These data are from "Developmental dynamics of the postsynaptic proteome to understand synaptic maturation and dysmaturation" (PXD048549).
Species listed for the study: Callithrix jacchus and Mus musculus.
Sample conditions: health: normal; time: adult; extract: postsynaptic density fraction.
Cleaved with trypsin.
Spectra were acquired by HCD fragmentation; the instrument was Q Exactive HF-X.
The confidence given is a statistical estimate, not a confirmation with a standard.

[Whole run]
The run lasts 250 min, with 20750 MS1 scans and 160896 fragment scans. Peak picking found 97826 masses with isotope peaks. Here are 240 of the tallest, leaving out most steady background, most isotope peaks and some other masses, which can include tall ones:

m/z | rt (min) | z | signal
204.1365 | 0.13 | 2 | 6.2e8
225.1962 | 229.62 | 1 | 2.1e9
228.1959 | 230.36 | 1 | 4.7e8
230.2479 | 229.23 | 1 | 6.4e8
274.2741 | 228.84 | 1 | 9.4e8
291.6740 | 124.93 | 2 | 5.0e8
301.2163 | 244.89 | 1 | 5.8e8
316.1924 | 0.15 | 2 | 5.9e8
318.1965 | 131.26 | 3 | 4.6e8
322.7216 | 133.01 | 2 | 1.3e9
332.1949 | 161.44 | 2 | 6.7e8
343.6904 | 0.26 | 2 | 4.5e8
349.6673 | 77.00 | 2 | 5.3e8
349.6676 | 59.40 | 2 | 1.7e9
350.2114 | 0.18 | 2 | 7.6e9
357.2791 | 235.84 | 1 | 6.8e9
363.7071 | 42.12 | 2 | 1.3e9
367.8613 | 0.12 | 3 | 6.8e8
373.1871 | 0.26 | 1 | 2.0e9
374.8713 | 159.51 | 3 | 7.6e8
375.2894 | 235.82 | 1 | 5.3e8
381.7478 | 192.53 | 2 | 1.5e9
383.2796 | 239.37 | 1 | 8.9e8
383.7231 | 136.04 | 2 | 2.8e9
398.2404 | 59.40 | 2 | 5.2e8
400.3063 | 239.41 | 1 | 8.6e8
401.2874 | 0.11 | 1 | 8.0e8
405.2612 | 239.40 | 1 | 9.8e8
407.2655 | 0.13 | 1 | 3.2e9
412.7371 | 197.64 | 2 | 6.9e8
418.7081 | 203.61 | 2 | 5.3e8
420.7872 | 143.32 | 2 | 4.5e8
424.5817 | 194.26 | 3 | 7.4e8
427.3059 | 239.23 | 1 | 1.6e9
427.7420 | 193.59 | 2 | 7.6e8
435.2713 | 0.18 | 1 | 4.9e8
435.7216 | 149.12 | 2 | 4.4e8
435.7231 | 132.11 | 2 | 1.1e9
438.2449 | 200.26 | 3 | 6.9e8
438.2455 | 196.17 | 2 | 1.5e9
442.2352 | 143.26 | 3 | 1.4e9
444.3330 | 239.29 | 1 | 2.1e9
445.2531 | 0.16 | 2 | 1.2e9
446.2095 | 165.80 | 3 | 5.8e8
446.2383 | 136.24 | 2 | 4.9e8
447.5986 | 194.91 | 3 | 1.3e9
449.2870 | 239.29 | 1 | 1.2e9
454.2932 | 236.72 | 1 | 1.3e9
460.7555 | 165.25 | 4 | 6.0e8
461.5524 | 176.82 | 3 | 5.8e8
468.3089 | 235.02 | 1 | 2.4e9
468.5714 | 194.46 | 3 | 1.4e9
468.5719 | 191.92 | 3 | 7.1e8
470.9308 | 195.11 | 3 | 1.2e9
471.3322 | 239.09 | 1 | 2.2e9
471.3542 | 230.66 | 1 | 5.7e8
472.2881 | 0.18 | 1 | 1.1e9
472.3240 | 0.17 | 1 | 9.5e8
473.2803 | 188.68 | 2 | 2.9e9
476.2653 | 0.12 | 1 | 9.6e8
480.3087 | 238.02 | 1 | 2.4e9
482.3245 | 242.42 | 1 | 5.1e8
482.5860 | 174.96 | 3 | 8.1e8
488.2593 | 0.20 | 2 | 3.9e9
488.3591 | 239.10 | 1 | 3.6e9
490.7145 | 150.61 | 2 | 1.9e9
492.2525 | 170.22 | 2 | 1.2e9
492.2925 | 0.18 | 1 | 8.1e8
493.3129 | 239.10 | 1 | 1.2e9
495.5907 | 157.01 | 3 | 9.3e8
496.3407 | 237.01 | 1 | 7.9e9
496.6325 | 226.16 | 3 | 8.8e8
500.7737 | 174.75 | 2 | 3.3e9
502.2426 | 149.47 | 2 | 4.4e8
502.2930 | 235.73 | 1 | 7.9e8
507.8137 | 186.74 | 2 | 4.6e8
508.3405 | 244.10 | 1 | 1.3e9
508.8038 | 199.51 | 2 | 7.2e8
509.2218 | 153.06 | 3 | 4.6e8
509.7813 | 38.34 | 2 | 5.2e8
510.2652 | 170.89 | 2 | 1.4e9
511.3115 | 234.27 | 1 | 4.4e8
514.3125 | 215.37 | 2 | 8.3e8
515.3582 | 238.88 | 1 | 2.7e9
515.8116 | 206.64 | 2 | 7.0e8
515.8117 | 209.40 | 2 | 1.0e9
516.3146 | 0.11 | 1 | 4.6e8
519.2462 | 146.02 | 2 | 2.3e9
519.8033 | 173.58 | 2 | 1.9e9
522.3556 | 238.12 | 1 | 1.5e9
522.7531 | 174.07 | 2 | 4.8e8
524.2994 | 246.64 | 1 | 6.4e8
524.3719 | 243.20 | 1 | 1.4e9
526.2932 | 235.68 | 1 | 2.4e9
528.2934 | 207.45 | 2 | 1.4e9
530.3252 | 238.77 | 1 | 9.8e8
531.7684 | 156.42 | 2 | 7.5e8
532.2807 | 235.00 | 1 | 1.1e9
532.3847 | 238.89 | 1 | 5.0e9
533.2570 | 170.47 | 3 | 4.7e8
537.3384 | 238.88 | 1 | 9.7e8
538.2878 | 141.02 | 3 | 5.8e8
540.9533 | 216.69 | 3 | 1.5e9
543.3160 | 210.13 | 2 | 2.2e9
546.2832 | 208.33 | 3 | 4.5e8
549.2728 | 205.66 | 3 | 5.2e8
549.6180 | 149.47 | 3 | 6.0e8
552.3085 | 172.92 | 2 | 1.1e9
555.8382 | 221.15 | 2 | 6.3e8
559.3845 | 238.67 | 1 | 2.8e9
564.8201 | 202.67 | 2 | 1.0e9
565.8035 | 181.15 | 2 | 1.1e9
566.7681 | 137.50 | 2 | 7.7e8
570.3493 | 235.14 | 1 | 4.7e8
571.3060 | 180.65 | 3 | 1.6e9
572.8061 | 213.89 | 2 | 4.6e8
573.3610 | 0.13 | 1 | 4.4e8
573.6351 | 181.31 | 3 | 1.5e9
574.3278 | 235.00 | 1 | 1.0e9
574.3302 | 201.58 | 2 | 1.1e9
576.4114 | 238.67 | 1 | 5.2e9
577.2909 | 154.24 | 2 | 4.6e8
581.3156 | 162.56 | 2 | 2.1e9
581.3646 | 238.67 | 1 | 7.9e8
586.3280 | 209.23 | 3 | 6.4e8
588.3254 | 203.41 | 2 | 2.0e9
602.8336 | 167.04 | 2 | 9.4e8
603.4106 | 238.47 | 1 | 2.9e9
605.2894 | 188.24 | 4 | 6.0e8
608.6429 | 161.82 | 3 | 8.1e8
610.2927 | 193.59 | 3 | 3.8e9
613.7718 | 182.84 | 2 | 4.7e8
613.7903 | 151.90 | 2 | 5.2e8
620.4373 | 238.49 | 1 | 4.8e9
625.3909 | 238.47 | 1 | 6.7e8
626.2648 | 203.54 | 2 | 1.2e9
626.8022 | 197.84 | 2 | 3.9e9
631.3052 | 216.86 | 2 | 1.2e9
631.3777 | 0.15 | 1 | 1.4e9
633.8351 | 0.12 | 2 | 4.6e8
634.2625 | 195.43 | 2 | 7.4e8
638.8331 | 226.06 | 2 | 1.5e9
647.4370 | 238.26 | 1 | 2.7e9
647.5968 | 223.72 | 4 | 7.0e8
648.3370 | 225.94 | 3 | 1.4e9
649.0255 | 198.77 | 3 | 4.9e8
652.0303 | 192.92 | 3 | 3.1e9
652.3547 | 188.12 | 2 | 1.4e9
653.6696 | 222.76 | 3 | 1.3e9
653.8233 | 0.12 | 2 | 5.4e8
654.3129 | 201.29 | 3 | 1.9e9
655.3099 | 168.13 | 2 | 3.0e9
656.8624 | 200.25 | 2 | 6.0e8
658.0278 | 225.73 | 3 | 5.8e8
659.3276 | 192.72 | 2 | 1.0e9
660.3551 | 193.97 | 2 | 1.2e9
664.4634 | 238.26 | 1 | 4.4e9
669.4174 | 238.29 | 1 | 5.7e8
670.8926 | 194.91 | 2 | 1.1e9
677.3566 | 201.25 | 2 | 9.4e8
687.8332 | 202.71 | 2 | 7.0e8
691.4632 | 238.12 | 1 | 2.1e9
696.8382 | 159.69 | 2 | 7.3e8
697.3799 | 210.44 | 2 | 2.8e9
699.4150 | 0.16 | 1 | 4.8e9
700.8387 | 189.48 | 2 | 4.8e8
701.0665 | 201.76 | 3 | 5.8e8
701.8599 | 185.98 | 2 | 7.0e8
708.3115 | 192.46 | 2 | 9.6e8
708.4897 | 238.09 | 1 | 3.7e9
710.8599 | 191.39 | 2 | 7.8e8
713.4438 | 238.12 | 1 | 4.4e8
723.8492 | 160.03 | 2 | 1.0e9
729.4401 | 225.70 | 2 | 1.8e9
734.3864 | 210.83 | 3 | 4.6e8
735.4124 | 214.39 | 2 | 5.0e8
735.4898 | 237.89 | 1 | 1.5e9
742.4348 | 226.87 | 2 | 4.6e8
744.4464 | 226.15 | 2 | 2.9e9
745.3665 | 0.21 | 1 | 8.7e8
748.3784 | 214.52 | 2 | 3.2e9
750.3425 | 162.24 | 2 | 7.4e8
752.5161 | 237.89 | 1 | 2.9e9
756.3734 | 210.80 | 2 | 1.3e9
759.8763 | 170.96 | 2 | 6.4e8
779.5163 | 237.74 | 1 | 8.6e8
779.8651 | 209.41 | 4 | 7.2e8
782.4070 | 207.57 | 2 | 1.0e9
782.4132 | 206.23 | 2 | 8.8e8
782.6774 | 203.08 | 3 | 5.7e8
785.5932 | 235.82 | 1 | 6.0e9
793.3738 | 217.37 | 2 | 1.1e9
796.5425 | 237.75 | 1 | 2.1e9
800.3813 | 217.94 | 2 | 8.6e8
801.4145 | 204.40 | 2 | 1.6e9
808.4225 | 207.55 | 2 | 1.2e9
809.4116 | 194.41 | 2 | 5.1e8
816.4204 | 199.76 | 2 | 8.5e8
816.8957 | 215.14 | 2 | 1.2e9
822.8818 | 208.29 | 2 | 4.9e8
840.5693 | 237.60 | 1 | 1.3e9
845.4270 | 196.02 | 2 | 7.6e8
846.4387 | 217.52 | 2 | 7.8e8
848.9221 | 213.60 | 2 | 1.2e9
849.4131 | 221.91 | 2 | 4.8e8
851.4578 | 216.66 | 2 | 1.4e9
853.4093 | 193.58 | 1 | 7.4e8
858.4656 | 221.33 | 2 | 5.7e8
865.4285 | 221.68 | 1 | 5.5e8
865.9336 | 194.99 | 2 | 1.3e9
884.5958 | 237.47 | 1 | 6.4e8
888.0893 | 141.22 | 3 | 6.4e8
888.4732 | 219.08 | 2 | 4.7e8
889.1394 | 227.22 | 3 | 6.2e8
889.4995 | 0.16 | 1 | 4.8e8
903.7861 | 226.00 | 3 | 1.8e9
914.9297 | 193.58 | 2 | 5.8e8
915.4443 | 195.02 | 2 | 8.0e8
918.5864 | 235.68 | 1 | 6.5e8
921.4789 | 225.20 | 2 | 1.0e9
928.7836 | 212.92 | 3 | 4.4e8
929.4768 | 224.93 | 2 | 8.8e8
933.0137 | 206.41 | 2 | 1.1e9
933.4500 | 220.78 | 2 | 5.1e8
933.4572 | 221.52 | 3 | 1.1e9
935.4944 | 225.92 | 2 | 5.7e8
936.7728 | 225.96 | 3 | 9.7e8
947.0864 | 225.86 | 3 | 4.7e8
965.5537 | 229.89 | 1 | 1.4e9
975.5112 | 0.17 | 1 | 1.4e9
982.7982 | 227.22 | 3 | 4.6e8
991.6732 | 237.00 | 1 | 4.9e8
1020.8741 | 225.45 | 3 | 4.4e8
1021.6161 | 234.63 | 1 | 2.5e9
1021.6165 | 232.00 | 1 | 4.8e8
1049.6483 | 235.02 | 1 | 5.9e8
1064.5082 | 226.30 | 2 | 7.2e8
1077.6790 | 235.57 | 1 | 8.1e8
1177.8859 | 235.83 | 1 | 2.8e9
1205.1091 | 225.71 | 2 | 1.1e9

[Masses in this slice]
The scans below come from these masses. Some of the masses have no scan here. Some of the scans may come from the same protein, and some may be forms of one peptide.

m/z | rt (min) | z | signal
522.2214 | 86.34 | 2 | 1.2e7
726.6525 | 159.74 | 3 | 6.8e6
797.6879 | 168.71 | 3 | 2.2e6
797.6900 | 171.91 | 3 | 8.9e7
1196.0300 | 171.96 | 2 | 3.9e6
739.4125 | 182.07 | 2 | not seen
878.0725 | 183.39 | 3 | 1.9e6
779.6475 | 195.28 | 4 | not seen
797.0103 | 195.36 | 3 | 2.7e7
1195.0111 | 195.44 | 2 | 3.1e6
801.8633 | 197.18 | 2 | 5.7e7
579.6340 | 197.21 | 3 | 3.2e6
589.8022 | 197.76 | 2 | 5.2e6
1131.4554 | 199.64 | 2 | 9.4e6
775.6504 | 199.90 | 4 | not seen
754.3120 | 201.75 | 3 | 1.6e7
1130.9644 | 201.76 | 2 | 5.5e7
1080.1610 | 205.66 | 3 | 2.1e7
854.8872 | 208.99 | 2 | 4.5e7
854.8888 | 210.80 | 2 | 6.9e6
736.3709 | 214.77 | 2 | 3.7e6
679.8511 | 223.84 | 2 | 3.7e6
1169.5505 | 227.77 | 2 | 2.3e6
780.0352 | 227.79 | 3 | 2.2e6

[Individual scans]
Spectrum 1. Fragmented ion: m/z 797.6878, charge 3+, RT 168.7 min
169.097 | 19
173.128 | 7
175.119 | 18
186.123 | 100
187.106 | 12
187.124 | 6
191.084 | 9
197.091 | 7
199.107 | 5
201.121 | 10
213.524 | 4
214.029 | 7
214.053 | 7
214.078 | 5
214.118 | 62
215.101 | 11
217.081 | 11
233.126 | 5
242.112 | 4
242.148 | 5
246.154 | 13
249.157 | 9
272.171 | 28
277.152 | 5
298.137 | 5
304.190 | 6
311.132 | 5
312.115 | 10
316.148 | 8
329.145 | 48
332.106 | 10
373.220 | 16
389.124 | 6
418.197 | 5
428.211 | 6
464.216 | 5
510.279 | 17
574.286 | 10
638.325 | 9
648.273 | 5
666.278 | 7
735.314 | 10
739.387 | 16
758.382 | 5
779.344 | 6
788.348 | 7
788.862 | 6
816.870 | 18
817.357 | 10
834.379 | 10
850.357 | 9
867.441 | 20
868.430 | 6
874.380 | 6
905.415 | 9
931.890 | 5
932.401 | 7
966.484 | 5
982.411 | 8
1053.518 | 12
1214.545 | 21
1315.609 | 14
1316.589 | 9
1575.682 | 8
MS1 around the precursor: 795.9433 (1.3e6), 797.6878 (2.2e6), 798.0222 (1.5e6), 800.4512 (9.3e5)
Fragment annotation:
175.119,y1 +R
272.171,y2 +P
373.220,y3 +T
510.279,y4 +H
638.325,y5 +Q
739.387,y6 +T
867.441,y7 +Q
1214.545,y10 +C(cm)SV
1315.609,y11 +T
816.870,y14 2+ +GPY
874.380,y15 2+ +D
931.890,y16 2+ +D
982.411,y17 2+ +T
214.118,b2 +NV
329.145,b3 +D
428.211,b4 +V
779.344,y13-H2O 2+
197.091,b2-NH3
311.132,b3-H2O
312.115,b3-NH3
186.123,a2
169.097,int. SV-H2O
173.128,int. VT-CO
187.106,int. SV
199.107,int. TP
201.121,int. VT
215.101,int. VD
217.081,int. TD
298.137,int. DVT-H2O
316.148,int. DVT
332.106,int. TDD
Leading candidate: NVDVTDDGPYTC(cm)SVQTQHTPR (prob. 0.99)

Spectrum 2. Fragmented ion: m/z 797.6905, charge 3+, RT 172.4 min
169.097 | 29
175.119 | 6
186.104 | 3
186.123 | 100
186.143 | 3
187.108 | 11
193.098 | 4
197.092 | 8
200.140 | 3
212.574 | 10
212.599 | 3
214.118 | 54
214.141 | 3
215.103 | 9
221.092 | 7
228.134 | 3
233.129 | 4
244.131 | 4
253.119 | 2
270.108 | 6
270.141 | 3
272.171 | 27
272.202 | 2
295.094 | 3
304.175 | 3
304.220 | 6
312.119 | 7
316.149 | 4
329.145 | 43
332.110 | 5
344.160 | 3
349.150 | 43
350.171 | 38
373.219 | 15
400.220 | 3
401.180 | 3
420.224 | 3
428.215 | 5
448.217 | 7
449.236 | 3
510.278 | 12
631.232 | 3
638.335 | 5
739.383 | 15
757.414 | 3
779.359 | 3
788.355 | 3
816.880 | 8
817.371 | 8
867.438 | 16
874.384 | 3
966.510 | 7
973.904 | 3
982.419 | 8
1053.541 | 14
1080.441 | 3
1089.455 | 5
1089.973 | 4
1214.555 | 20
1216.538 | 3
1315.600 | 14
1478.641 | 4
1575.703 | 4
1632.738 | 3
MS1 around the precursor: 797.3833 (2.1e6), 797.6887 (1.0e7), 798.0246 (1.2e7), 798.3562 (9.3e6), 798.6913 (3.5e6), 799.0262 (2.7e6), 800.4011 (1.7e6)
Same precursor as scan 1, but 4 min later. The peaks in common include scan 1's y5, y6, y7, y10, y11, y14 2+, y15 2+ and y17 2+.
Fragment annotation:
175.119,y1 +R
272.171,y2 +P
373.219,y3 +T
510.278,y4 +H
638.335,y5 +Q
739.383,y6 +T
867.438,y7 +Q
966.510,y8 +V
1053.541,y9 +S
1214.555,y10 +C(cm)
1315.600,y11 +T
1575.703,y13 +PY
788.355,y13 2+
1632.738,y14 +G
816.880,y14 2+
874.384,y15 2+ +D
982.419,y17 2+ +TD
214.118,b2 +NV
329.145,b3 +D
428.215,b4 +V
779.359,y13-H2O 2+
973.904,y17-NH3 2+
197.092,b2-NH3
312.119,b3-NH3
186.123,a2
400.220,a4
169.097,int. SV-H2O
187.108,int. SV
200.140,int. VQ-CO
215.103,int. VD
228.134,int. VQ
270.108,int. DGP
316.149,int. DVT
332.110,int. TDD
Leading candidate: NVDVTDDGPYTC(cm)SVQTQHTPR (prob. 0.99)

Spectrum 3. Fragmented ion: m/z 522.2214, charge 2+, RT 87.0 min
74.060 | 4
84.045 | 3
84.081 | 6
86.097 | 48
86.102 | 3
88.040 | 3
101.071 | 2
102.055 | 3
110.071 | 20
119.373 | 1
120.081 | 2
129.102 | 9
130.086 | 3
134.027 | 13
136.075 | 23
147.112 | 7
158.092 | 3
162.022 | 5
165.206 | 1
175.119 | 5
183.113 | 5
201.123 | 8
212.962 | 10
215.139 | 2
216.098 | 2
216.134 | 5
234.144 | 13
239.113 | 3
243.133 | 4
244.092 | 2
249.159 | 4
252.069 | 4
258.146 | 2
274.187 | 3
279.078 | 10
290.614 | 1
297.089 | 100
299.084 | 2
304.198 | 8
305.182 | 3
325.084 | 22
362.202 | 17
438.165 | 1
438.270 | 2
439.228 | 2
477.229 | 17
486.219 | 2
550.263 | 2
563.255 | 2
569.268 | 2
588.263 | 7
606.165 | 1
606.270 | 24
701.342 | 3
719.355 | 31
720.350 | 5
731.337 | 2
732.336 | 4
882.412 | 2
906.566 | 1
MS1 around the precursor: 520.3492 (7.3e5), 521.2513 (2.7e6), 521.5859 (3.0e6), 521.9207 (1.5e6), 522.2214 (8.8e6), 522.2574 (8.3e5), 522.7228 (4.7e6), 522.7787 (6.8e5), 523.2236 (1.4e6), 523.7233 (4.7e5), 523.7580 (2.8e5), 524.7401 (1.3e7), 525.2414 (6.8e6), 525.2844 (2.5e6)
Fragment annotation:
147.112,y1 +K
234.144,y2 +S
305.182,y3 +A
362.202,y4 +G
477.229,y5 +D
606.270,y6 +E
719.355,y7 +L
882.412,y8 +Y
325.084,b2 +C(cm)Y
438.165,b3 +L
129.102,y1-H2O
130.086,y1-NH3
216.134,y2-H2O
588.263,y6-H2O
701.342,y7-H2O
134.027,a1
297.089,a2
215.139,int. LE-CO
216.098,int. GAS
243.133,int. LE
244.092,int. DGA
84.045,imm. E-H2O
84.081,imm. K-NH3
86.097,imm. L/I
88.040,imm. D
102.055,imm. E
136.075,imm. Y
Leading candidate: C(cm)YLEDGASK (prob. 0.99)

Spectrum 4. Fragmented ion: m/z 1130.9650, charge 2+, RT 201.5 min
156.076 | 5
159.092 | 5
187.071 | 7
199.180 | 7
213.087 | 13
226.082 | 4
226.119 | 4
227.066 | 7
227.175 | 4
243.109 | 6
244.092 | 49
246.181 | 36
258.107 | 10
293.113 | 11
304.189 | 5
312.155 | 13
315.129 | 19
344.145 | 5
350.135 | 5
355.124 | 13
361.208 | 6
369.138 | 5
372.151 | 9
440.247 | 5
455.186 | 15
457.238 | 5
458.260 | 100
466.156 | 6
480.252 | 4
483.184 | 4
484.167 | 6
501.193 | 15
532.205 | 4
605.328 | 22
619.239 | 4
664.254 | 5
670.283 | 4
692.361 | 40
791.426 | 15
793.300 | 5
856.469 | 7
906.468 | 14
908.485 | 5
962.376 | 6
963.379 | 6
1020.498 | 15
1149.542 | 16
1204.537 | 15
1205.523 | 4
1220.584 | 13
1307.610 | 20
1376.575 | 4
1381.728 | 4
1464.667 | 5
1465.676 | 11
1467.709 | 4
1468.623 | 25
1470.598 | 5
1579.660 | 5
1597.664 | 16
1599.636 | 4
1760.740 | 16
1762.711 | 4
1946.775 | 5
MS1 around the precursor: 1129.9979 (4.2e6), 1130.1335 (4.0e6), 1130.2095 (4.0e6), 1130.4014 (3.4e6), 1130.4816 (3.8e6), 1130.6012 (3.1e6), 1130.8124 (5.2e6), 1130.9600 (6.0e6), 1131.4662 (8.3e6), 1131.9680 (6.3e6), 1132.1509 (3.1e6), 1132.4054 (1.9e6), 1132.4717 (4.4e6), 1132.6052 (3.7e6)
Fragment annotation:
246.181,y2 +VK
361.208,y3 +D
458.260,y4 +P
605.328,y5 +F
692.361,y6 +S
791.426,y7 +V
1020.498,y9 +ND
1149.542,y10 +E
1220.584,y11 +A
1307.610,y12 +S
1468.623,y13 +C(cm)
1597.664,y14 +E
1760.740,y15 +Y
244.092,b2 +DQ
315.129,b3 +A
372.151,b4 +G
501.193,b5 +E
664.254,b6 +Y
793.300,b7 +E
440.247,y4-H2O
1579.660,y14-H2O
226.082,b2-H2O
227.066,b2-NH3
355.124,b4-NH3
483.184,b5-H2O
484.167,b5-NH3
187.071,int. GE
213.087,int. PD
258.107,int. AGE
293.113,int. EY
312.155,int. PDV
350.135,int. GEY
Leading candidate: DQAGEYEC(cm)SAENDVSFPDVK (prob. 0.99)

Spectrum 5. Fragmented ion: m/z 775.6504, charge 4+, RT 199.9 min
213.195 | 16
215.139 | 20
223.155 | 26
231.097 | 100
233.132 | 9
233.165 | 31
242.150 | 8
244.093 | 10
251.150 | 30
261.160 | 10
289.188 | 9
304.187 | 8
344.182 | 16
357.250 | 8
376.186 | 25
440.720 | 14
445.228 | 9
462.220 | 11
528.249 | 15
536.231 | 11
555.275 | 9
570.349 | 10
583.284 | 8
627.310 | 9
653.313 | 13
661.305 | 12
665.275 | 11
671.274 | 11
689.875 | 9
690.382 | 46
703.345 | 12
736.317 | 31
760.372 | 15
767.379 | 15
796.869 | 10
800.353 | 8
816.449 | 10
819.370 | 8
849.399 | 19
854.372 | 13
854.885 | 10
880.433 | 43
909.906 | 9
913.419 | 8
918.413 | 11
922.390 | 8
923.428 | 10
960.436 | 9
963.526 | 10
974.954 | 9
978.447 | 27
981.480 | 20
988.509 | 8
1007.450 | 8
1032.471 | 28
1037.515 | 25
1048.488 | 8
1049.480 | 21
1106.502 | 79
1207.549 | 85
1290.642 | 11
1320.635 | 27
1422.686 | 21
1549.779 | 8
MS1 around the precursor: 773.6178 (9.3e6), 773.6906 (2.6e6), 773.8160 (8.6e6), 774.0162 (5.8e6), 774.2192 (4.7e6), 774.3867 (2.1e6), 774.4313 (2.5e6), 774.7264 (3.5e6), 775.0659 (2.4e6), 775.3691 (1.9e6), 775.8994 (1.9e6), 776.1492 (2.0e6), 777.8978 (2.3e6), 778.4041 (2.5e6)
Fragment annotation:
357.250,y3 +PIK
880.433,y8
440.720,y8 2+
981.480,y9 +T
1422.686,y13
661.305,b6
760.372,b7 +V
923.428,b8 +Y
462.220,b8 2+
583.284,b10 2+ +LE
767.379,y14-NH3 2+
653.313,b12-H2O 2+
Leading candidate: ALSDHHVYLEGTLLKPNMVTPGHAC(cm)PIK (prob. 0.90)
Probably mixed in: TEITGAEIAEEMEK (2+, m/z 775.87): b2 231.097, b3 344.182, b4 445.228, y5 665.275, y6 736.317, y7 849.399, y8 978.447, y9 1049.480, y10 1106.502, y11 1207.549, y12 1320.635

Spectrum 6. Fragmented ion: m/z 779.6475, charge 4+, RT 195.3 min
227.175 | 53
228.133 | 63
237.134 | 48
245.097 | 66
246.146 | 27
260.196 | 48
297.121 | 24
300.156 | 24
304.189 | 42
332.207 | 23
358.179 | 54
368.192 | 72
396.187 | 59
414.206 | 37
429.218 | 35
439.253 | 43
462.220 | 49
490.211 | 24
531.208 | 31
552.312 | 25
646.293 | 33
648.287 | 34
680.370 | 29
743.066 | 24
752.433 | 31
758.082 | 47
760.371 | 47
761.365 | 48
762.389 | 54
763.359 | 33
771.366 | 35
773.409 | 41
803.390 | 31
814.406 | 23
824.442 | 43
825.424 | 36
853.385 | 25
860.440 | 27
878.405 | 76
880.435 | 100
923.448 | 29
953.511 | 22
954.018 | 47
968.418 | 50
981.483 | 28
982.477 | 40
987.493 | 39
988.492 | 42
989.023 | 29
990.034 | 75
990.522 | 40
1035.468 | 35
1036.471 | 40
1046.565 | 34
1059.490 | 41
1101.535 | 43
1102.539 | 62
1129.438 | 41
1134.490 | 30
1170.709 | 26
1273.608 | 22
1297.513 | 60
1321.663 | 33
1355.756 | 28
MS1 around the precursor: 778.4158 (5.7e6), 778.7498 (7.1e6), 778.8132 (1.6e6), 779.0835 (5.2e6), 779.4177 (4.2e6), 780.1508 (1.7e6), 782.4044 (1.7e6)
Compared with scan 5, this peptide measures about 15.99 Da heavier. The peaks in common include that scan's b7, b8, b8 2+, y8 and y9.
Fragment annotation:
260.196,y2 +IK
880.435,y8
981.483,y9 +T
760.371,b7
923.448,b8 +Y
462.220,b8 2+
Leading candidate: ALSDHHVYLEGTLLKPNM(ox)VTPGHAC(cm)PIK (prob. 0.60)

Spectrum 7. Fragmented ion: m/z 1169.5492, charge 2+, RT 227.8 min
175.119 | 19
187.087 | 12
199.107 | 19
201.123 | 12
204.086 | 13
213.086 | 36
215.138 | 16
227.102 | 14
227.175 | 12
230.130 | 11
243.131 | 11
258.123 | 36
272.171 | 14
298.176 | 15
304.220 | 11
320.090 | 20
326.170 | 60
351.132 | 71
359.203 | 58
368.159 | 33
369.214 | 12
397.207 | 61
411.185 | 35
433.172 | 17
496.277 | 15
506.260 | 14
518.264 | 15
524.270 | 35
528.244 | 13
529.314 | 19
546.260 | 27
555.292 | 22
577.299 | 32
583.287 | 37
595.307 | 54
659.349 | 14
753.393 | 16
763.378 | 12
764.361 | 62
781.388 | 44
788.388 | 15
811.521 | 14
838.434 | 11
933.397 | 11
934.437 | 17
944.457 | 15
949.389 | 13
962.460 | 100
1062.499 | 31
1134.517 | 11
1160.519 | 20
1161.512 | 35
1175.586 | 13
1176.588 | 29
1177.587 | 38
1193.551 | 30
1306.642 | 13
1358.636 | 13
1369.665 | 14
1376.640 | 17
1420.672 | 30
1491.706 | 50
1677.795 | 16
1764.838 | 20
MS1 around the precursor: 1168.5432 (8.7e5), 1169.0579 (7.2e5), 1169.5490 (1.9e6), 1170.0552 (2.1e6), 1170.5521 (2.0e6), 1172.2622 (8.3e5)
Fragment annotation:
175.119,y1 +R
272.171,y2 +P
359.203,y3 +S
529.314,y5 +AV
934.437,y8 +C(cm)ML
1062.499,y9 +Q
1193.551,y10 +M
1306.642,y11 +L
1420.672,y12 +N
1491.706,y13 +A
1677.795,y15 +SV
1764.838,y16 +S
243.131,b2 +EL
215.138,a2
Leading candidate: ELC(cm)GLSSVANLMQC(cm)MLAVSPR (prob. 0.98)

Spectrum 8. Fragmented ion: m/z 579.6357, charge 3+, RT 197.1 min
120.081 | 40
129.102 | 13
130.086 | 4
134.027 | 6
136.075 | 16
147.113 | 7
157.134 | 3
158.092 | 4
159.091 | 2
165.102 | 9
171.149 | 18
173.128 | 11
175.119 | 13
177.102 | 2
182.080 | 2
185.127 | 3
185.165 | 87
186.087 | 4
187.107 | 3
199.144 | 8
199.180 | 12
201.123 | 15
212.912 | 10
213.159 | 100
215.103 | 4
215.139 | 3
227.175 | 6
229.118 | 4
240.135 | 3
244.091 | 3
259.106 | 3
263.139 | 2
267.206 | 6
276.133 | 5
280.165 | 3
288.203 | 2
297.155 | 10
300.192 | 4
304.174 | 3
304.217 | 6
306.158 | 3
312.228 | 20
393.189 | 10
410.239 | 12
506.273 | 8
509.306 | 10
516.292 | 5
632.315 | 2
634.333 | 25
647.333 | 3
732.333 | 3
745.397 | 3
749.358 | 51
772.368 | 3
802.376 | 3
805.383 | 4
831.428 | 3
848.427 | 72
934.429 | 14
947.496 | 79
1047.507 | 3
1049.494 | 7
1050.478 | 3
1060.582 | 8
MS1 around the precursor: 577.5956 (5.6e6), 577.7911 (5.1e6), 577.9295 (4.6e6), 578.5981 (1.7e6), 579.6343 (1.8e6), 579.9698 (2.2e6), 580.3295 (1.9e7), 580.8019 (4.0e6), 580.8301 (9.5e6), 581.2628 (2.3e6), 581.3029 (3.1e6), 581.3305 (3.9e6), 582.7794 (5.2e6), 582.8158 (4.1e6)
Fragment annotation:
147.113,y1 +K
647.333,y5
1049.494,y9
276.133,b2 +FQ
129.102,y1-H2O
130.086,y1-NH3
259.106,b2-NH3
120.081,imm. F
Leading candidate: FQSIVIGC(cm)ALEDQKK (prob. 0.30)
Probably mixed in: VLVVDQLSMR (2+, m/z 580.33): y1 175.119, b2 213.159, y2 306.158, b3 312.228, y3 393.189, y4 506.273, y5 634.333, y6 749.358, y7 848.427, y8 947.496, y9 1060.582

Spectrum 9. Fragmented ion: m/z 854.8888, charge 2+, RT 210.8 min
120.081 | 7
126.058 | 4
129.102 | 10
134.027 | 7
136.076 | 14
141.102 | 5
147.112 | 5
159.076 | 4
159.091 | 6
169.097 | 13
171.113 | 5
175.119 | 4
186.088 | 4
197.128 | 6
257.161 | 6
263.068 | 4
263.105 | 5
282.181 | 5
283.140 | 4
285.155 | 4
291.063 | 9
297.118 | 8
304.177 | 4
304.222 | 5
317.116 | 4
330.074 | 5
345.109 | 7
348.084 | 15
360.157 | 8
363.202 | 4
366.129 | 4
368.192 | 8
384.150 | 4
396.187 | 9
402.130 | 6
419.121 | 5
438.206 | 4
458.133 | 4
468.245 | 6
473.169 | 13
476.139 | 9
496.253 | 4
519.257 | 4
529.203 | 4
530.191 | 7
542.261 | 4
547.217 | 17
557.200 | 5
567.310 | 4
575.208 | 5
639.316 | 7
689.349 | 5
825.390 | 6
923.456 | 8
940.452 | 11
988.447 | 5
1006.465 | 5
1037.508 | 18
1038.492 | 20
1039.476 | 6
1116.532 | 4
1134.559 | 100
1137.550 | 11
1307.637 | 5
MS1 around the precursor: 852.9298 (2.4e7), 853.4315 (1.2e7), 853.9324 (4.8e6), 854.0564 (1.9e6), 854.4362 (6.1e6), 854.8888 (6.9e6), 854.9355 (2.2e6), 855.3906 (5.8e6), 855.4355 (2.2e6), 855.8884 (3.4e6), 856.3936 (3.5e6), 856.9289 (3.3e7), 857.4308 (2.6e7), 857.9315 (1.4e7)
Fragment annotation:
147.112,y1 +K
496.253,y3 +WY
940.452,y7
1037.508,y8 +P
519.257,y8 2+
1134.559,y9 +P
291.063,b2 +C(cm)E
348.084,b3 +G
419.121,b4 +A
476.139,b5 +G
575.208,b6 +V
129.102,y1-H2O
825.390,y6-H2O
1116.532,y9-H2O
330.074,b3-H2O
458.133,b5-H2O
557.200,b6-H2O
134.027,a1
263.068,a2
547.217,a6
141.102,int. PA-CO
169.097,int. PA
186.088,int. GAG
197.128,int. VP
285.155,int. GAGV
363.202,int. PPPA
542.261,int. PPAFE
120.081,imm. F
136.076,imm. Y
159.091,imm. W
Leading candidate: C(cm)EGAGVPPPAFEWYK (prob. 0.99)

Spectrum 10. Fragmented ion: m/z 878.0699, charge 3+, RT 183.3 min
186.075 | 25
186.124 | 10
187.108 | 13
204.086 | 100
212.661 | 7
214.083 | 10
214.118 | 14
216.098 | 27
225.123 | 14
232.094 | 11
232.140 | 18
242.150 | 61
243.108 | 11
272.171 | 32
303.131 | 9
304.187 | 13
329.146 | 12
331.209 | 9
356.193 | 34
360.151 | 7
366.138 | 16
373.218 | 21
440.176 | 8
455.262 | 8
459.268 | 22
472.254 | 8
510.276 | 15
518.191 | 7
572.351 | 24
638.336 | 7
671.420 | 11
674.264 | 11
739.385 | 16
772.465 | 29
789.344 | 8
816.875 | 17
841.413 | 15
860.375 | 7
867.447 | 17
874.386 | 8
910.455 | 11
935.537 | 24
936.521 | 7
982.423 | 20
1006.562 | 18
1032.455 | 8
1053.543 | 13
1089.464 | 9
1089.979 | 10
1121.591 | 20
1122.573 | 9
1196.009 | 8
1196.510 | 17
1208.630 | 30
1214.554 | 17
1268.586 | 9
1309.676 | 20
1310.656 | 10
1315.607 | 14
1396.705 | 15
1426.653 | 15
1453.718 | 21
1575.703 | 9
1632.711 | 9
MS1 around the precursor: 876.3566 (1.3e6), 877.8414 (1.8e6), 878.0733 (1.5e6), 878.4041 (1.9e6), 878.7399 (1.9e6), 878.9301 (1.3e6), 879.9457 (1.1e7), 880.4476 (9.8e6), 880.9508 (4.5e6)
Relative to scan 2, this peptide measures about 241.14 Da heavier. Recurring here: that scan's y7, y9, y10, y11, y13, y14 2+, y15 2+ and y17 2+. Shifted by that mass: scan 2's b2 to 455.262 (b4 here).
Fragment annotation:
272.171,y2 +PR
373.218,y3 +T
510.276,y4 +H
638.336,y5 +Q
739.385,y6 +T
867.447,y7 +Q
1053.543,y9 +SV
1214.554,y10 +C(cm)
1315.607,y11 +T
1575.703,y13 +PY
816.875,y14 2+ +G
874.386,y15 2+ +D
982.423,y17 2+ +TD
1089.464,y19 2+ +DV
242.150,b2 +IQ
356.193,b3 +N
455.262,b4 +V
225.123,b2-NH3
329.146,int. NVD
Leading candidate: IQNVDVTDDGPYTC(cm)SVQTQHTPR (prob. 0.99)

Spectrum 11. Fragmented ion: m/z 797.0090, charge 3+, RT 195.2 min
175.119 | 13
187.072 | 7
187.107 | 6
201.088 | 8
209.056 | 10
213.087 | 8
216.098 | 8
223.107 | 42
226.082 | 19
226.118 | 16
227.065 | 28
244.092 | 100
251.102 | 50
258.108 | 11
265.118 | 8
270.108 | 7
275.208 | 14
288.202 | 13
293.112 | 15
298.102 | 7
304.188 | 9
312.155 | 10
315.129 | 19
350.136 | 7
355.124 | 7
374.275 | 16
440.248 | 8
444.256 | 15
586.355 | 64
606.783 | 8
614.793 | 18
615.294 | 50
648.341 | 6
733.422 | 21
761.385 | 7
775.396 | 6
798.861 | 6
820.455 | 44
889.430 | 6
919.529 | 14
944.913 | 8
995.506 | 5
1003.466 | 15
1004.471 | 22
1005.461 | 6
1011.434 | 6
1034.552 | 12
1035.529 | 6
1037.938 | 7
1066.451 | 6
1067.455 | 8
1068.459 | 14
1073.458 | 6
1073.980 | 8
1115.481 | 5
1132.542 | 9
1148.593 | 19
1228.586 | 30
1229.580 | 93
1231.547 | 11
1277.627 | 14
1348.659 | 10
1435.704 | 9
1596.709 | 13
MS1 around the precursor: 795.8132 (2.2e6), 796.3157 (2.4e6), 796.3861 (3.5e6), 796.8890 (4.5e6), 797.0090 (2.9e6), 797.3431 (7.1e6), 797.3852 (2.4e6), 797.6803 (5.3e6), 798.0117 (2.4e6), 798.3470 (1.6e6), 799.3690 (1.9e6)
Relative to scan 4, the neutral mass is about 128.09 Da heavier. The peaks in common include that scan's b2 and b3. Moved by the same mass: that scan's y2 to 374.275 (y3 here), y4 to 586.355 (y5 here), y5 to 733.422 (y6 here), y6 to 820.455 (y7 here), y7 to 919.529 (y8 here).
Fragment annotation:
275.208,y2 +KK
374.275,y3 +V
586.355,y5 +PD
733.422,y6 +F
820.455,y7 +S
919.529,y8 +V
1034.552,y9 +D
1148.593,y10 +N
1277.627,y11 +E
1348.659,y12 +A
1435.704,y13 +S
1596.709,y14 +C(cm)
798.861,y14 2+
944.913,y16 2+ +YE
1037.938,y18 2+ +GE
1073.458,y19 2+ +A
244.092,b2 +DQ
315.129,b3 +A
226.082,b2-H2O
227.065,b2-NH3
298.102,b3-NH3
355.124,b4-NH3
216.098,a2
187.072,int. GE
187.107,int. VS
201.088,int. AE
213.087,int. PD
258.108,int. AGE
265.118,int. EY-CO
293.112,int. EY
312.155,int. PDV
350.136,int. GEY
440.248,int. PDVK
Leading candidate: DQAGEYEC(cm)SAENDVSFPDVKK (prob. 0.99)

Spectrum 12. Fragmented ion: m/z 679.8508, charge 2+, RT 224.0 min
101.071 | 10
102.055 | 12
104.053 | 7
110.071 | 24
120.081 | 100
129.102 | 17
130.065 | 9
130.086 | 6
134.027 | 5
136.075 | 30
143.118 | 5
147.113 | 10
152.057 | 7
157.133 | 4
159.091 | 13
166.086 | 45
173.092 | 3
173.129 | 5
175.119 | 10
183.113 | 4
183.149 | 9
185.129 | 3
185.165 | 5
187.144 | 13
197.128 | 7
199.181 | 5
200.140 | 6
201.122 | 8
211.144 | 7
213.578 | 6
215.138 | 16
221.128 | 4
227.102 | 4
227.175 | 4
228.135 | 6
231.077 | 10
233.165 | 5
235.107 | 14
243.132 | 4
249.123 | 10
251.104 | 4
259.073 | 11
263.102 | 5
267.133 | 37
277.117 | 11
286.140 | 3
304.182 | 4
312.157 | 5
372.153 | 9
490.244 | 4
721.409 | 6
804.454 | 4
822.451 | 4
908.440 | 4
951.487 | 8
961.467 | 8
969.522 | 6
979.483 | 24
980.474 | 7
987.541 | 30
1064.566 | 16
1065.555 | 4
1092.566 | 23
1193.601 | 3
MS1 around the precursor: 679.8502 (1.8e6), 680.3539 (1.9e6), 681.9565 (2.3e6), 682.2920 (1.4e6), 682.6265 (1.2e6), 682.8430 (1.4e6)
Fragment annotation:
166.086,y1 +F
267.133,y2 +T
987.541,y8
259.073,b2 +C(cm)P
372.153,b3 +L
908.440,b7
979.483,b8 +A
490.244,b8 2+
1092.566,b9 +L
1193.601,b10 +T
249.123,y2-H2O
969.522,y8-H2O
961.467,b8-H2O
134.027,a1
231.077,a2
951.487,a8
1064.566,a9
157.133,int. AL-CO
183.149,int. PL-CO
185.129,int. AL
187.144,int. LT-CO
197.128,int. LT-H2O
211.144,int. PL
215.138,int. LT
721.409,int. PRPWAL
120.081,imm. F
159.091,imm. W
Leading candidate: C(cm)PLPRPWALTF (prob. 0.99)

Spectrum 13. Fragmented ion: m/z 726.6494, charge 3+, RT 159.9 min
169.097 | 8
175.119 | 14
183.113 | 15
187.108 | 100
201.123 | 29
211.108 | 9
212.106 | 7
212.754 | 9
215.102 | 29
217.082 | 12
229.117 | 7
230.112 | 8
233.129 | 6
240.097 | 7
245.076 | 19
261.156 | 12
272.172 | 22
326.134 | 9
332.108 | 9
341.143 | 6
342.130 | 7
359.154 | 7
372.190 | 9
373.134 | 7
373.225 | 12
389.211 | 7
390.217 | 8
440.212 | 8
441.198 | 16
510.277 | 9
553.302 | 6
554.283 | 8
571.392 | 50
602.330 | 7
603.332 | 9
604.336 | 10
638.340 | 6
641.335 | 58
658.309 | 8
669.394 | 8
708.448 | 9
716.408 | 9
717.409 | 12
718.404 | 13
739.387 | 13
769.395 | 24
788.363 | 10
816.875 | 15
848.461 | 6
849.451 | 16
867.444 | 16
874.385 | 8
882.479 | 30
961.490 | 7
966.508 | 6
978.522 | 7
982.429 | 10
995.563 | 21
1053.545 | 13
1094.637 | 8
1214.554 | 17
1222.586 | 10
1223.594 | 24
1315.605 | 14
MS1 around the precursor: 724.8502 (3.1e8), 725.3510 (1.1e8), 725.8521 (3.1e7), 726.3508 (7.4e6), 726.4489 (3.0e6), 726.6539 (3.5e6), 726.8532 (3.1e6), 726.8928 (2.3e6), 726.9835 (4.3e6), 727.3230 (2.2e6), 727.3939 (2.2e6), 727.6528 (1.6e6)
Against scan 1, the neutral mass is about 213.12 Da lighter. Shared peaks include scan 1's y5, y6, y7, y10, y11, y14 2+, y15 2+ and y17 2+. Moved by the same mass: scan 1's b4 to 215.102 (b2 here).
Fragment annotation:
175.119,y1 +R
272.172,y2 +P
373.225,y3 +T
510.277,y4 +H
638.340,y5 +Q
739.387,y6 +T
867.444,y7 +Q
966.508,y8 +V
1053.545,y9 +S
1214.554,y10 +C(cm)
1315.605,y11 +T
658.309,y11 2+
788.363,y13 2+ +PY
816.875,y14 2+ +G
874.385,y15 2+ +D
982.429,y17 2+ +TD
215.102,b2 +DV
187.108,a2
332.108,int. TDD
Leading candidate: DVTDDGPYTC(cm)SVQTQHTPR (prob. 0.99)

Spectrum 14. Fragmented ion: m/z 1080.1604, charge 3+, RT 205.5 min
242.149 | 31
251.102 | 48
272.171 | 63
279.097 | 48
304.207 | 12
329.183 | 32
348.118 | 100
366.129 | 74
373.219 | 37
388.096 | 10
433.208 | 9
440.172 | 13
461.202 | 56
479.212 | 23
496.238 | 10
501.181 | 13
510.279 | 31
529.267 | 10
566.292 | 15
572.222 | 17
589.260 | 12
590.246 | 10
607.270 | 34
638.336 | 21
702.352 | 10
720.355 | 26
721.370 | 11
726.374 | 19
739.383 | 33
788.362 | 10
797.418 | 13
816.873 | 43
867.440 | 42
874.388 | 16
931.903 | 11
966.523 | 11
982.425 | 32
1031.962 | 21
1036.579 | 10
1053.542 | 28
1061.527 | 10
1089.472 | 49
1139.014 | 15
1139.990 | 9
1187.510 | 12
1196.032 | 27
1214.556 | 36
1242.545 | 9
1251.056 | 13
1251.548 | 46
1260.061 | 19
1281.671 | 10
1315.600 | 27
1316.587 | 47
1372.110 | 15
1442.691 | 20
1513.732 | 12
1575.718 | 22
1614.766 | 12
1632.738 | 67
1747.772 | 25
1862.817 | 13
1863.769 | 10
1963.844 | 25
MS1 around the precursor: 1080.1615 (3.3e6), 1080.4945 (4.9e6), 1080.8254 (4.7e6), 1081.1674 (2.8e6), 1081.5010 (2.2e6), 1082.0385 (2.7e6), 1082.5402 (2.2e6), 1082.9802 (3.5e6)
Compared with scan 10, this peptide measures about 606.27 Da heavier. Shared peaks include scan 10's y9, y10, y11, y13, y14 2+, y15 2+, y17 2+ and y19 2+. Shifted by that mass: scan 10's b4 to 1061.527 (b9 here).
Fragment annotation:
272.171,y2 +PR
373.219,y3 +T
510.279,y4 +H
638.336,y5 +Q
739.383,y6 +T
867.440,y7 +Q
1053.542,y9 +SV
1214.556,y10 +C(cm)
1315.600,y11 +T
1575.718,y13 +PY
788.362,y13 2+
1632.738,y14 +G
816.873,y14 2+
1747.772,y15 +D
874.388,y15 2+
931.903,y16 2+ +D
1963.844,y17 +T
982.425,y17 2+
1031.962,y18 2+ +V
1089.472,y19 2+ +D
1139.014,y20 2+ +V
1196.032,y21 2+ +N
1260.061,y22 2+ +Q
1316.587,y23 2+ +I
279.097,b2 +DY
366.129,b3 +S
479.212,b4 +L
607.270,b5 +Q
720.355,b6 +I
1061.527,b9 +QNV
721.370,y6-H2O
1187.510,y21-NH3 2+
1251.056,y22-H2O 2+
1251.548,y22-NH3 2+
1372.110,y24-NH3 2+
348.118,b3-H2O
461.202,b4-H2O
589.260,b5-H2O
590.246,b5-NH3
702.352,b6-H2O
251.102,a2
242.149,int. LQ
329.183,int. SLQ
Leading candidate: DYSLQIQNVDVTDDGPYTC(cm)SVQTQHTPR (prob. 0.99)

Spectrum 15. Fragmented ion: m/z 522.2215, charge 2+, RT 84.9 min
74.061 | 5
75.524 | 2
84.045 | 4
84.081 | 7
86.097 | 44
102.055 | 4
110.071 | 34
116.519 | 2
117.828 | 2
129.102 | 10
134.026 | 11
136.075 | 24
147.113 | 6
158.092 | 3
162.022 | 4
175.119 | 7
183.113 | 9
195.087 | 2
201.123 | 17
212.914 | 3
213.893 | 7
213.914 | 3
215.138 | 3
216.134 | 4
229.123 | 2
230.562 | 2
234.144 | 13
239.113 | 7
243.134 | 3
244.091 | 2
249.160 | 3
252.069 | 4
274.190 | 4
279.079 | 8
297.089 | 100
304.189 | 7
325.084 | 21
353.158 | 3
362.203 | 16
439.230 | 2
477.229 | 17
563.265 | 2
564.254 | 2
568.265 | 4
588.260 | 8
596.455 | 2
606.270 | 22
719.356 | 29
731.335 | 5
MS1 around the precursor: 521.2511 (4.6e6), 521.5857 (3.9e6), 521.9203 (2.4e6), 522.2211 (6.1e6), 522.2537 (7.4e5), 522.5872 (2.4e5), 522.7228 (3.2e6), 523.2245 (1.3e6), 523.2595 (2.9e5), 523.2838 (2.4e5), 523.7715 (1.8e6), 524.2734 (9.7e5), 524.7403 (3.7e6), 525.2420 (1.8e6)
The same precursor as scan 3, but 2 min earlier. Recurring here: scan 3's b2, y1, y2, y4, y5, y6 and y7.
Fragment annotation:
147.113,y1 +K
234.144,y2 +S
362.203,y4 +GA
477.229,y5 +D
606.270,y6 +E
719.356,y7 +L
325.084,b2 +C(cm)Y
129.102,y1-H2O
216.134,y2-H2O
588.260,y6-H2O
134.026,a1
297.089,a2
215.138,int. LE-CO
243.134,int. LE
244.091,int. DGA
84.045,imm. E-H2O
84.081,imm. K-NH3
86.097,imm. L/I
102.055,imm. E
136.075,imm. Y
Leading candidate: C(cm)YLEDGASK (prob. 0.99)

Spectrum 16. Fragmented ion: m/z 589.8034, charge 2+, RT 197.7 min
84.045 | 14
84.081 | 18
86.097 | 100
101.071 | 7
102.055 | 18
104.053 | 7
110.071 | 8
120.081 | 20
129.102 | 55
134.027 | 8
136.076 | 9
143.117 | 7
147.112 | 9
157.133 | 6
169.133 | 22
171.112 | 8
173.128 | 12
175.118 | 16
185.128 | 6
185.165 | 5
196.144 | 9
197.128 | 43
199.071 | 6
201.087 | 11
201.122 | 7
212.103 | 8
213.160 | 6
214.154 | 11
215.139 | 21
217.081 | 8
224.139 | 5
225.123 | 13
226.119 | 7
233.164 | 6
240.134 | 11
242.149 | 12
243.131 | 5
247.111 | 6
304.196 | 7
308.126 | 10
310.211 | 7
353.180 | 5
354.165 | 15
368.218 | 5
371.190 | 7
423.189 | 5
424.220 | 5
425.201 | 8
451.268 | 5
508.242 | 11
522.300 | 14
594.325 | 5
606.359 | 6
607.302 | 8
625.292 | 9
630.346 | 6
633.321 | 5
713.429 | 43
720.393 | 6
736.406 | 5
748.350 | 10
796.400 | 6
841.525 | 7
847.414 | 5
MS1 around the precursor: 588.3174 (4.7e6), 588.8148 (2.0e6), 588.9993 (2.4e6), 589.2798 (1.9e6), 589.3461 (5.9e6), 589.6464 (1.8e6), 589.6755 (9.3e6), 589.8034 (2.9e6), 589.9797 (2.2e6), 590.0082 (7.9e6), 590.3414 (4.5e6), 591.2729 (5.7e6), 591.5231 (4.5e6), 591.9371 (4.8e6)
Fragment annotation:
147.112,y1 +K
308.126,y2 +C(cm)
508.242,y4 +SI
607.302,y5 +V
720.393,y6 +L
243.131,b2 +EL
129.102,y1-H2O
225.123,b2-H2O
102.055,a1
215.139,a2
84.045,imm. E-H2O
84.081,imm. K-NH3
86.097,imm. L/I
Leading candidate: ELSELVSIC(cm)K (prob. 0.99)

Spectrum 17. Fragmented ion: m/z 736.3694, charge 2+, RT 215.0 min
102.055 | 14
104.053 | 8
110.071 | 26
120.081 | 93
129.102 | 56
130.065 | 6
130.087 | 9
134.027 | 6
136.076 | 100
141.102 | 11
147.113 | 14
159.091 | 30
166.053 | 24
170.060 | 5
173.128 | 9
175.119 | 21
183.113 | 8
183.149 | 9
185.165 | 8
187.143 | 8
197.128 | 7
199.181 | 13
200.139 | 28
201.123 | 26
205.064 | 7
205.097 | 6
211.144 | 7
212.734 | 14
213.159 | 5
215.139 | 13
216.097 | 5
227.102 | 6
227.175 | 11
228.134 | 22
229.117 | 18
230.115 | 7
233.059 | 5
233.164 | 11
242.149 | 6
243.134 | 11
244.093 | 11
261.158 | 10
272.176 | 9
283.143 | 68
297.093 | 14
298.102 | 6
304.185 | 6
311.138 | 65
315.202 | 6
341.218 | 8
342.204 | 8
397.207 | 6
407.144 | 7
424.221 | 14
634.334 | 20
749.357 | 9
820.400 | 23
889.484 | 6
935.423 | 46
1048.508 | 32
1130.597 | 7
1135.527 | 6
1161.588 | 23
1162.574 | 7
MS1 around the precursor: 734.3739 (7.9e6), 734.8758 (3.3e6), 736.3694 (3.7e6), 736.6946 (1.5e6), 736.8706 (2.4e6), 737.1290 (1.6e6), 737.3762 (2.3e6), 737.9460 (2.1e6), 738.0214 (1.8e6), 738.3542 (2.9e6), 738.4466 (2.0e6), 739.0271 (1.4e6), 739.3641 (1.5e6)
Fragment annotation:
175.119,y1 +R
634.334,y5
749.357,y6 +D
820.400,y7 +A
935.423,y8 +D
1048.508,y9 +L
1161.588,y10 +L
311.138,b2 +YF
424.221,b3 +L
283.143,a2
173.128,int. SL-CO
183.113,int. SL-H2O
199.181,int. LL-CO
201.123,int. SL
216.097,int. QS
227.175,int. LL
229.117,int. LD
233.164,int. FL-CO
261.158,int. FL
342.204,int. LLD
104.053,imm. M
120.081,imm. F
136.076,imm. Y
Leading candidate: YFLLDADMQSLR (prob. 0.99)

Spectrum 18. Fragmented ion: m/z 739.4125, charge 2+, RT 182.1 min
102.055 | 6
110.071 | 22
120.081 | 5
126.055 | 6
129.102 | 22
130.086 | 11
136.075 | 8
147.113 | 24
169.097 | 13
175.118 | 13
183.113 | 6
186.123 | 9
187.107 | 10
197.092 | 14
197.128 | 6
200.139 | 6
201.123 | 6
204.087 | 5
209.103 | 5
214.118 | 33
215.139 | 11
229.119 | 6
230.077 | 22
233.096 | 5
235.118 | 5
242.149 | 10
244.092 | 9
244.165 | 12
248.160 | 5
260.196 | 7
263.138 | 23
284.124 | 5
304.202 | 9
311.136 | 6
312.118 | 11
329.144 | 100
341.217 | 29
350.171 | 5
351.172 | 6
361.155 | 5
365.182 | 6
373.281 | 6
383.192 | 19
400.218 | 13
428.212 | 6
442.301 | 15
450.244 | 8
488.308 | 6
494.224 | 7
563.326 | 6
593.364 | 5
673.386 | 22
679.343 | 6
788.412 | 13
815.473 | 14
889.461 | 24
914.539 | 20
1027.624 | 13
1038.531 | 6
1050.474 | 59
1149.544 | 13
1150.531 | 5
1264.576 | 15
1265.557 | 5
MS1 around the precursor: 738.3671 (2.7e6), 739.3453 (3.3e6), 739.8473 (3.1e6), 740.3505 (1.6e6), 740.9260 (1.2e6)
Fragment annotation:
147.113,y1 +K
244.165,y2 +P
341.217,y3 +P
233.096,b2 +TM
361.155,b3 +Q
1038.531,b9
129.102,y1-H2O
130.086,y1-NH3
110.071,imm. H
Leading candidate: TMQVHLTVQVPPK (prob. 0.90)

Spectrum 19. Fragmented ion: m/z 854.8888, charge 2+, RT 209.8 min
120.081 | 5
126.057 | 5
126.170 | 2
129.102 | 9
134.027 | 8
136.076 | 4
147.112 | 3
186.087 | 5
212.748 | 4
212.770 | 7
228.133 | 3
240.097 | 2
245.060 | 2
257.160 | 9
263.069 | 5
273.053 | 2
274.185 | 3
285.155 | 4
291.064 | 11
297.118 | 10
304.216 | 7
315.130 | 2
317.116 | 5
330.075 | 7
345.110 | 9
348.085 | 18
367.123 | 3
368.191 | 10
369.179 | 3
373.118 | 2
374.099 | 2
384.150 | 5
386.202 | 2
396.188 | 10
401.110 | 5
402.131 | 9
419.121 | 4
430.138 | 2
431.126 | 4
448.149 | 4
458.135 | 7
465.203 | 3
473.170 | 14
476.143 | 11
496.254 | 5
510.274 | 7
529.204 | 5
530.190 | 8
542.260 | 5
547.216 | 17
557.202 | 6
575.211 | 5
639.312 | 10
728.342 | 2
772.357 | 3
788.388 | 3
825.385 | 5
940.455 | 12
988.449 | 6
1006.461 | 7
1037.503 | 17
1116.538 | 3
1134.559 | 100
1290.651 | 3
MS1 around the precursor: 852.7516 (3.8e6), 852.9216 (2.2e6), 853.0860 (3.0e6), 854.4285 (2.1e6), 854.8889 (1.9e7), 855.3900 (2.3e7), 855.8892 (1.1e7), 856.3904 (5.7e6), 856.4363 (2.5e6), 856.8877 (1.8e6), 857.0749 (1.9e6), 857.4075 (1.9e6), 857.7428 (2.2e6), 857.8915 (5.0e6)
The same precursor as scan 9. Recurring here: that scan's b4, b5, b6, y1, y3, y7, y8 and y9.
Fragment annotation:
147.112,y1 +K
496.254,y3 +WY
772.357,y5 +FE
940.455,y7 +PA
1037.503,y8 +P
1134.559,y9 +P
1290.651,y11 +GV
291.064,b2 +C(cm)E
348.085,b3 +G
419.121,b4 +A
476.143,b5 +G
575.211,b6 +V
129.102,y1-H2O
825.385,y6-H2O
1116.538,y9-H2O
273.053,b2-H2O
330.075,b3-H2O
401.110,b4-H2O
458.135,b5-H2O
557.202,b6-H2O
134.027,a1
263.069,a2
448.149,a5
547.216,a6
186.087,int. GAG
228.133,int. AGV
285.155,int. GAGV
315.130,int. EGAG
542.260,int. PPAFE
639.312,int. PPPAFE
728.342,int. PPAFEW
120.081,imm. F
136.076,imm. Y
Leading candidate: C(cm)EGAGVPPPAFEWYK (prob. 0.99)

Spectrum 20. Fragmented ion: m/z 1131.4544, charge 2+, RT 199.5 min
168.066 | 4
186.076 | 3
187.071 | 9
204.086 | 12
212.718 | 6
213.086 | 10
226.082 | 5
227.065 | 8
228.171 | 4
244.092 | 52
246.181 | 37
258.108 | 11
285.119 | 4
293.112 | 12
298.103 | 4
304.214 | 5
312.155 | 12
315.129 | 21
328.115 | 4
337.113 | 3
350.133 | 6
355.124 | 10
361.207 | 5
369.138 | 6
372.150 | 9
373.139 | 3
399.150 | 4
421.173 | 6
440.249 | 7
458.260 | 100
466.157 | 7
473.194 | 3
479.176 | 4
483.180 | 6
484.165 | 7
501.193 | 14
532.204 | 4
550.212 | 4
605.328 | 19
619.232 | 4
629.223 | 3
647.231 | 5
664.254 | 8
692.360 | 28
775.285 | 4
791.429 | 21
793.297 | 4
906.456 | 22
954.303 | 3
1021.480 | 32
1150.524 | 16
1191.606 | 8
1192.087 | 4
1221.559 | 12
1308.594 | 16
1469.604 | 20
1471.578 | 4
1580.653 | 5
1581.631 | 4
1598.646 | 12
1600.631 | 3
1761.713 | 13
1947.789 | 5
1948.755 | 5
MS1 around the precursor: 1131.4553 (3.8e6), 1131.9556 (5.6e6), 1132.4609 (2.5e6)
Compared with scan 4, this peptide measures about 0.98 Da heavier. Shared peaks include scan 4's b6, b7, y2, y3, y4, y5, y6 and y7. Moved by the same mass: scan 4's y9 to 1021.480, y10 to 1150.524, y11 to 1221.559, y12 to 1308.594, y13 to 1469.604.
Fragment annotation:
246.181,y2 +VK
361.207,y3 +D
458.260,y4 +P
605.328,y5 +F
692.360,y6 +S
791.429,y7 +V
906.456,y8 +D
1021.480,y9 +N(deam)
1150.524,y10 +E
1221.559,y11 +A
1308.594,y12 +S
1469.604,y13 +C(cm)
1598.646,y14 +E
1761.713,y15 +Y
1947.789,y17 +GE
244.092,b2 +DQ
315.129,b3 +A
372.150,b4 +G
501.193,b5 +E
664.254,b6 +Y
793.297,b7 +E
228.171,y2-H2O
440.249,y4-H2O
1581.631,y14-NH3
226.082,b2-H2O
227.065,b2-NH3
298.103,b3-NH3
355.124,b4-NH3
483.180,b5-H2O
484.165,b5-NH3
647.231,b6-NH3
775.285,b7-H2O
187.071,int. GE
213.086,int. PD
258.108,int. AGE
293.112,int. EY
312.155,int. PDV
350.133,int. GEY
421.173,int. AGEY
479.176,int. GEYE
Leading candidate: DQAGEYEC(cm)SAEN(deam)DVSFPDVK (prob. 0.99)

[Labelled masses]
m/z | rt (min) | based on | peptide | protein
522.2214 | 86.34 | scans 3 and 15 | C(cm)YLEDGASK | Negr1
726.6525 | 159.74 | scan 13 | DVTDDGPYTC(cm)SVQTQHTPR | Negr1
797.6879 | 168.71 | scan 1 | NVDVTDDGPYTC(cm)SVQTQHTPR | Negr1
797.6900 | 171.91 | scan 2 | NVDVTDDGPYTC(cm)SVQTQHTPR | Negr1
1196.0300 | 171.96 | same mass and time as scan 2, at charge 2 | NVDVTDDGPYTC(cm)SVQTQHTPR | Negr1
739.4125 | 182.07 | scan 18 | TMQVHLTVQVPPK | Negr1
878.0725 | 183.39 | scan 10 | IQNVDVTDDGPYTC(cm)SVQTQHTPR | Negr1
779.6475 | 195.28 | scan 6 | ALSDHHVYLEGTLLKPNM(ox)VTPGHAC(cm)PIK (uncertain) | ALDOC, if the peptide is right
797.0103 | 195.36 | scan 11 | DQAGEYEC(cm)SAENDVSFPDVKK | Negr1
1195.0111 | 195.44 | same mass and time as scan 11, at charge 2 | DQAGEYEC(cm)SAENDVSFPDVKK | Negr1
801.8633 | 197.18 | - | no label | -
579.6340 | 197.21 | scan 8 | FQSIVIGC(cm)ALEDQKK (only a guess) | Bag2, if the peptide is right
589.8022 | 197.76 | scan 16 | ELSELVSIC(cm)K | Plcl2
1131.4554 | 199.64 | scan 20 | DQAGEYEC(cm)SAEN(deam)DVSFPDVK | Negr1
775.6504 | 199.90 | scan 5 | ALSDHHVYLEGTLLKPNMVTPGHAC(cm)PIK | ALDOC
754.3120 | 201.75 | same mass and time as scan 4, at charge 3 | DQAGEYEC(cm)SAENDVSFPDVK | Negr1
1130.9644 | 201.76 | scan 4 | DQAGEYEC(cm)SAENDVSFPDVK | Negr1
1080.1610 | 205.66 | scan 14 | DYSLQIQNVDVTDDGPYTC(cm)SVQTQHTPR | Negr1
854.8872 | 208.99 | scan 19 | C(cm)EGAGVPPPAFEWYK | Negr1
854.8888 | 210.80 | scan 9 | C(cm)EGAGVPPPAFEWYK | Negr1
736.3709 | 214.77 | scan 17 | YFLLDADMQSLR | Plcl2
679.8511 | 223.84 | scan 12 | C(cm)PLPRPWALTF | ALDOC
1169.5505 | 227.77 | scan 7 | ELC(cm)GLSSVANLMQC(cm)MLAVSPR | Plcl2
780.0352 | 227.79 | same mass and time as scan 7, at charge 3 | ELC(cm)GLSSVANLMQC(cm)MLAVSPR | Plcl2

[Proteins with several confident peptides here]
- Scans 1, 2, 3, 4, 9, 10, 11, 13, 14, 15, 18, 19 and 20: 9 peptides of Neuronal growth regulator 1 (Negr1, Q80Z24, Mus musculus). These scans cover residues 54-62, 94-134, 190-210 and 239-253 of its 348 residues.
- Scans 5 and 12: 2 peptides of Fructose-bisphosphate aldolase (ALDOC, F7I8Q1). These scans cover residues 216-243 and 290-300 of its 364 residues. Scan 6 may belong here too.
- Scans 7, 16 and 17: 3 peptides of Inactive phospholipase C-like protein 2 (Plcl2, Q8K394, Mus musculus). These scans cover residues 163-174, 618-627 and 947-967 of its 1128 residues.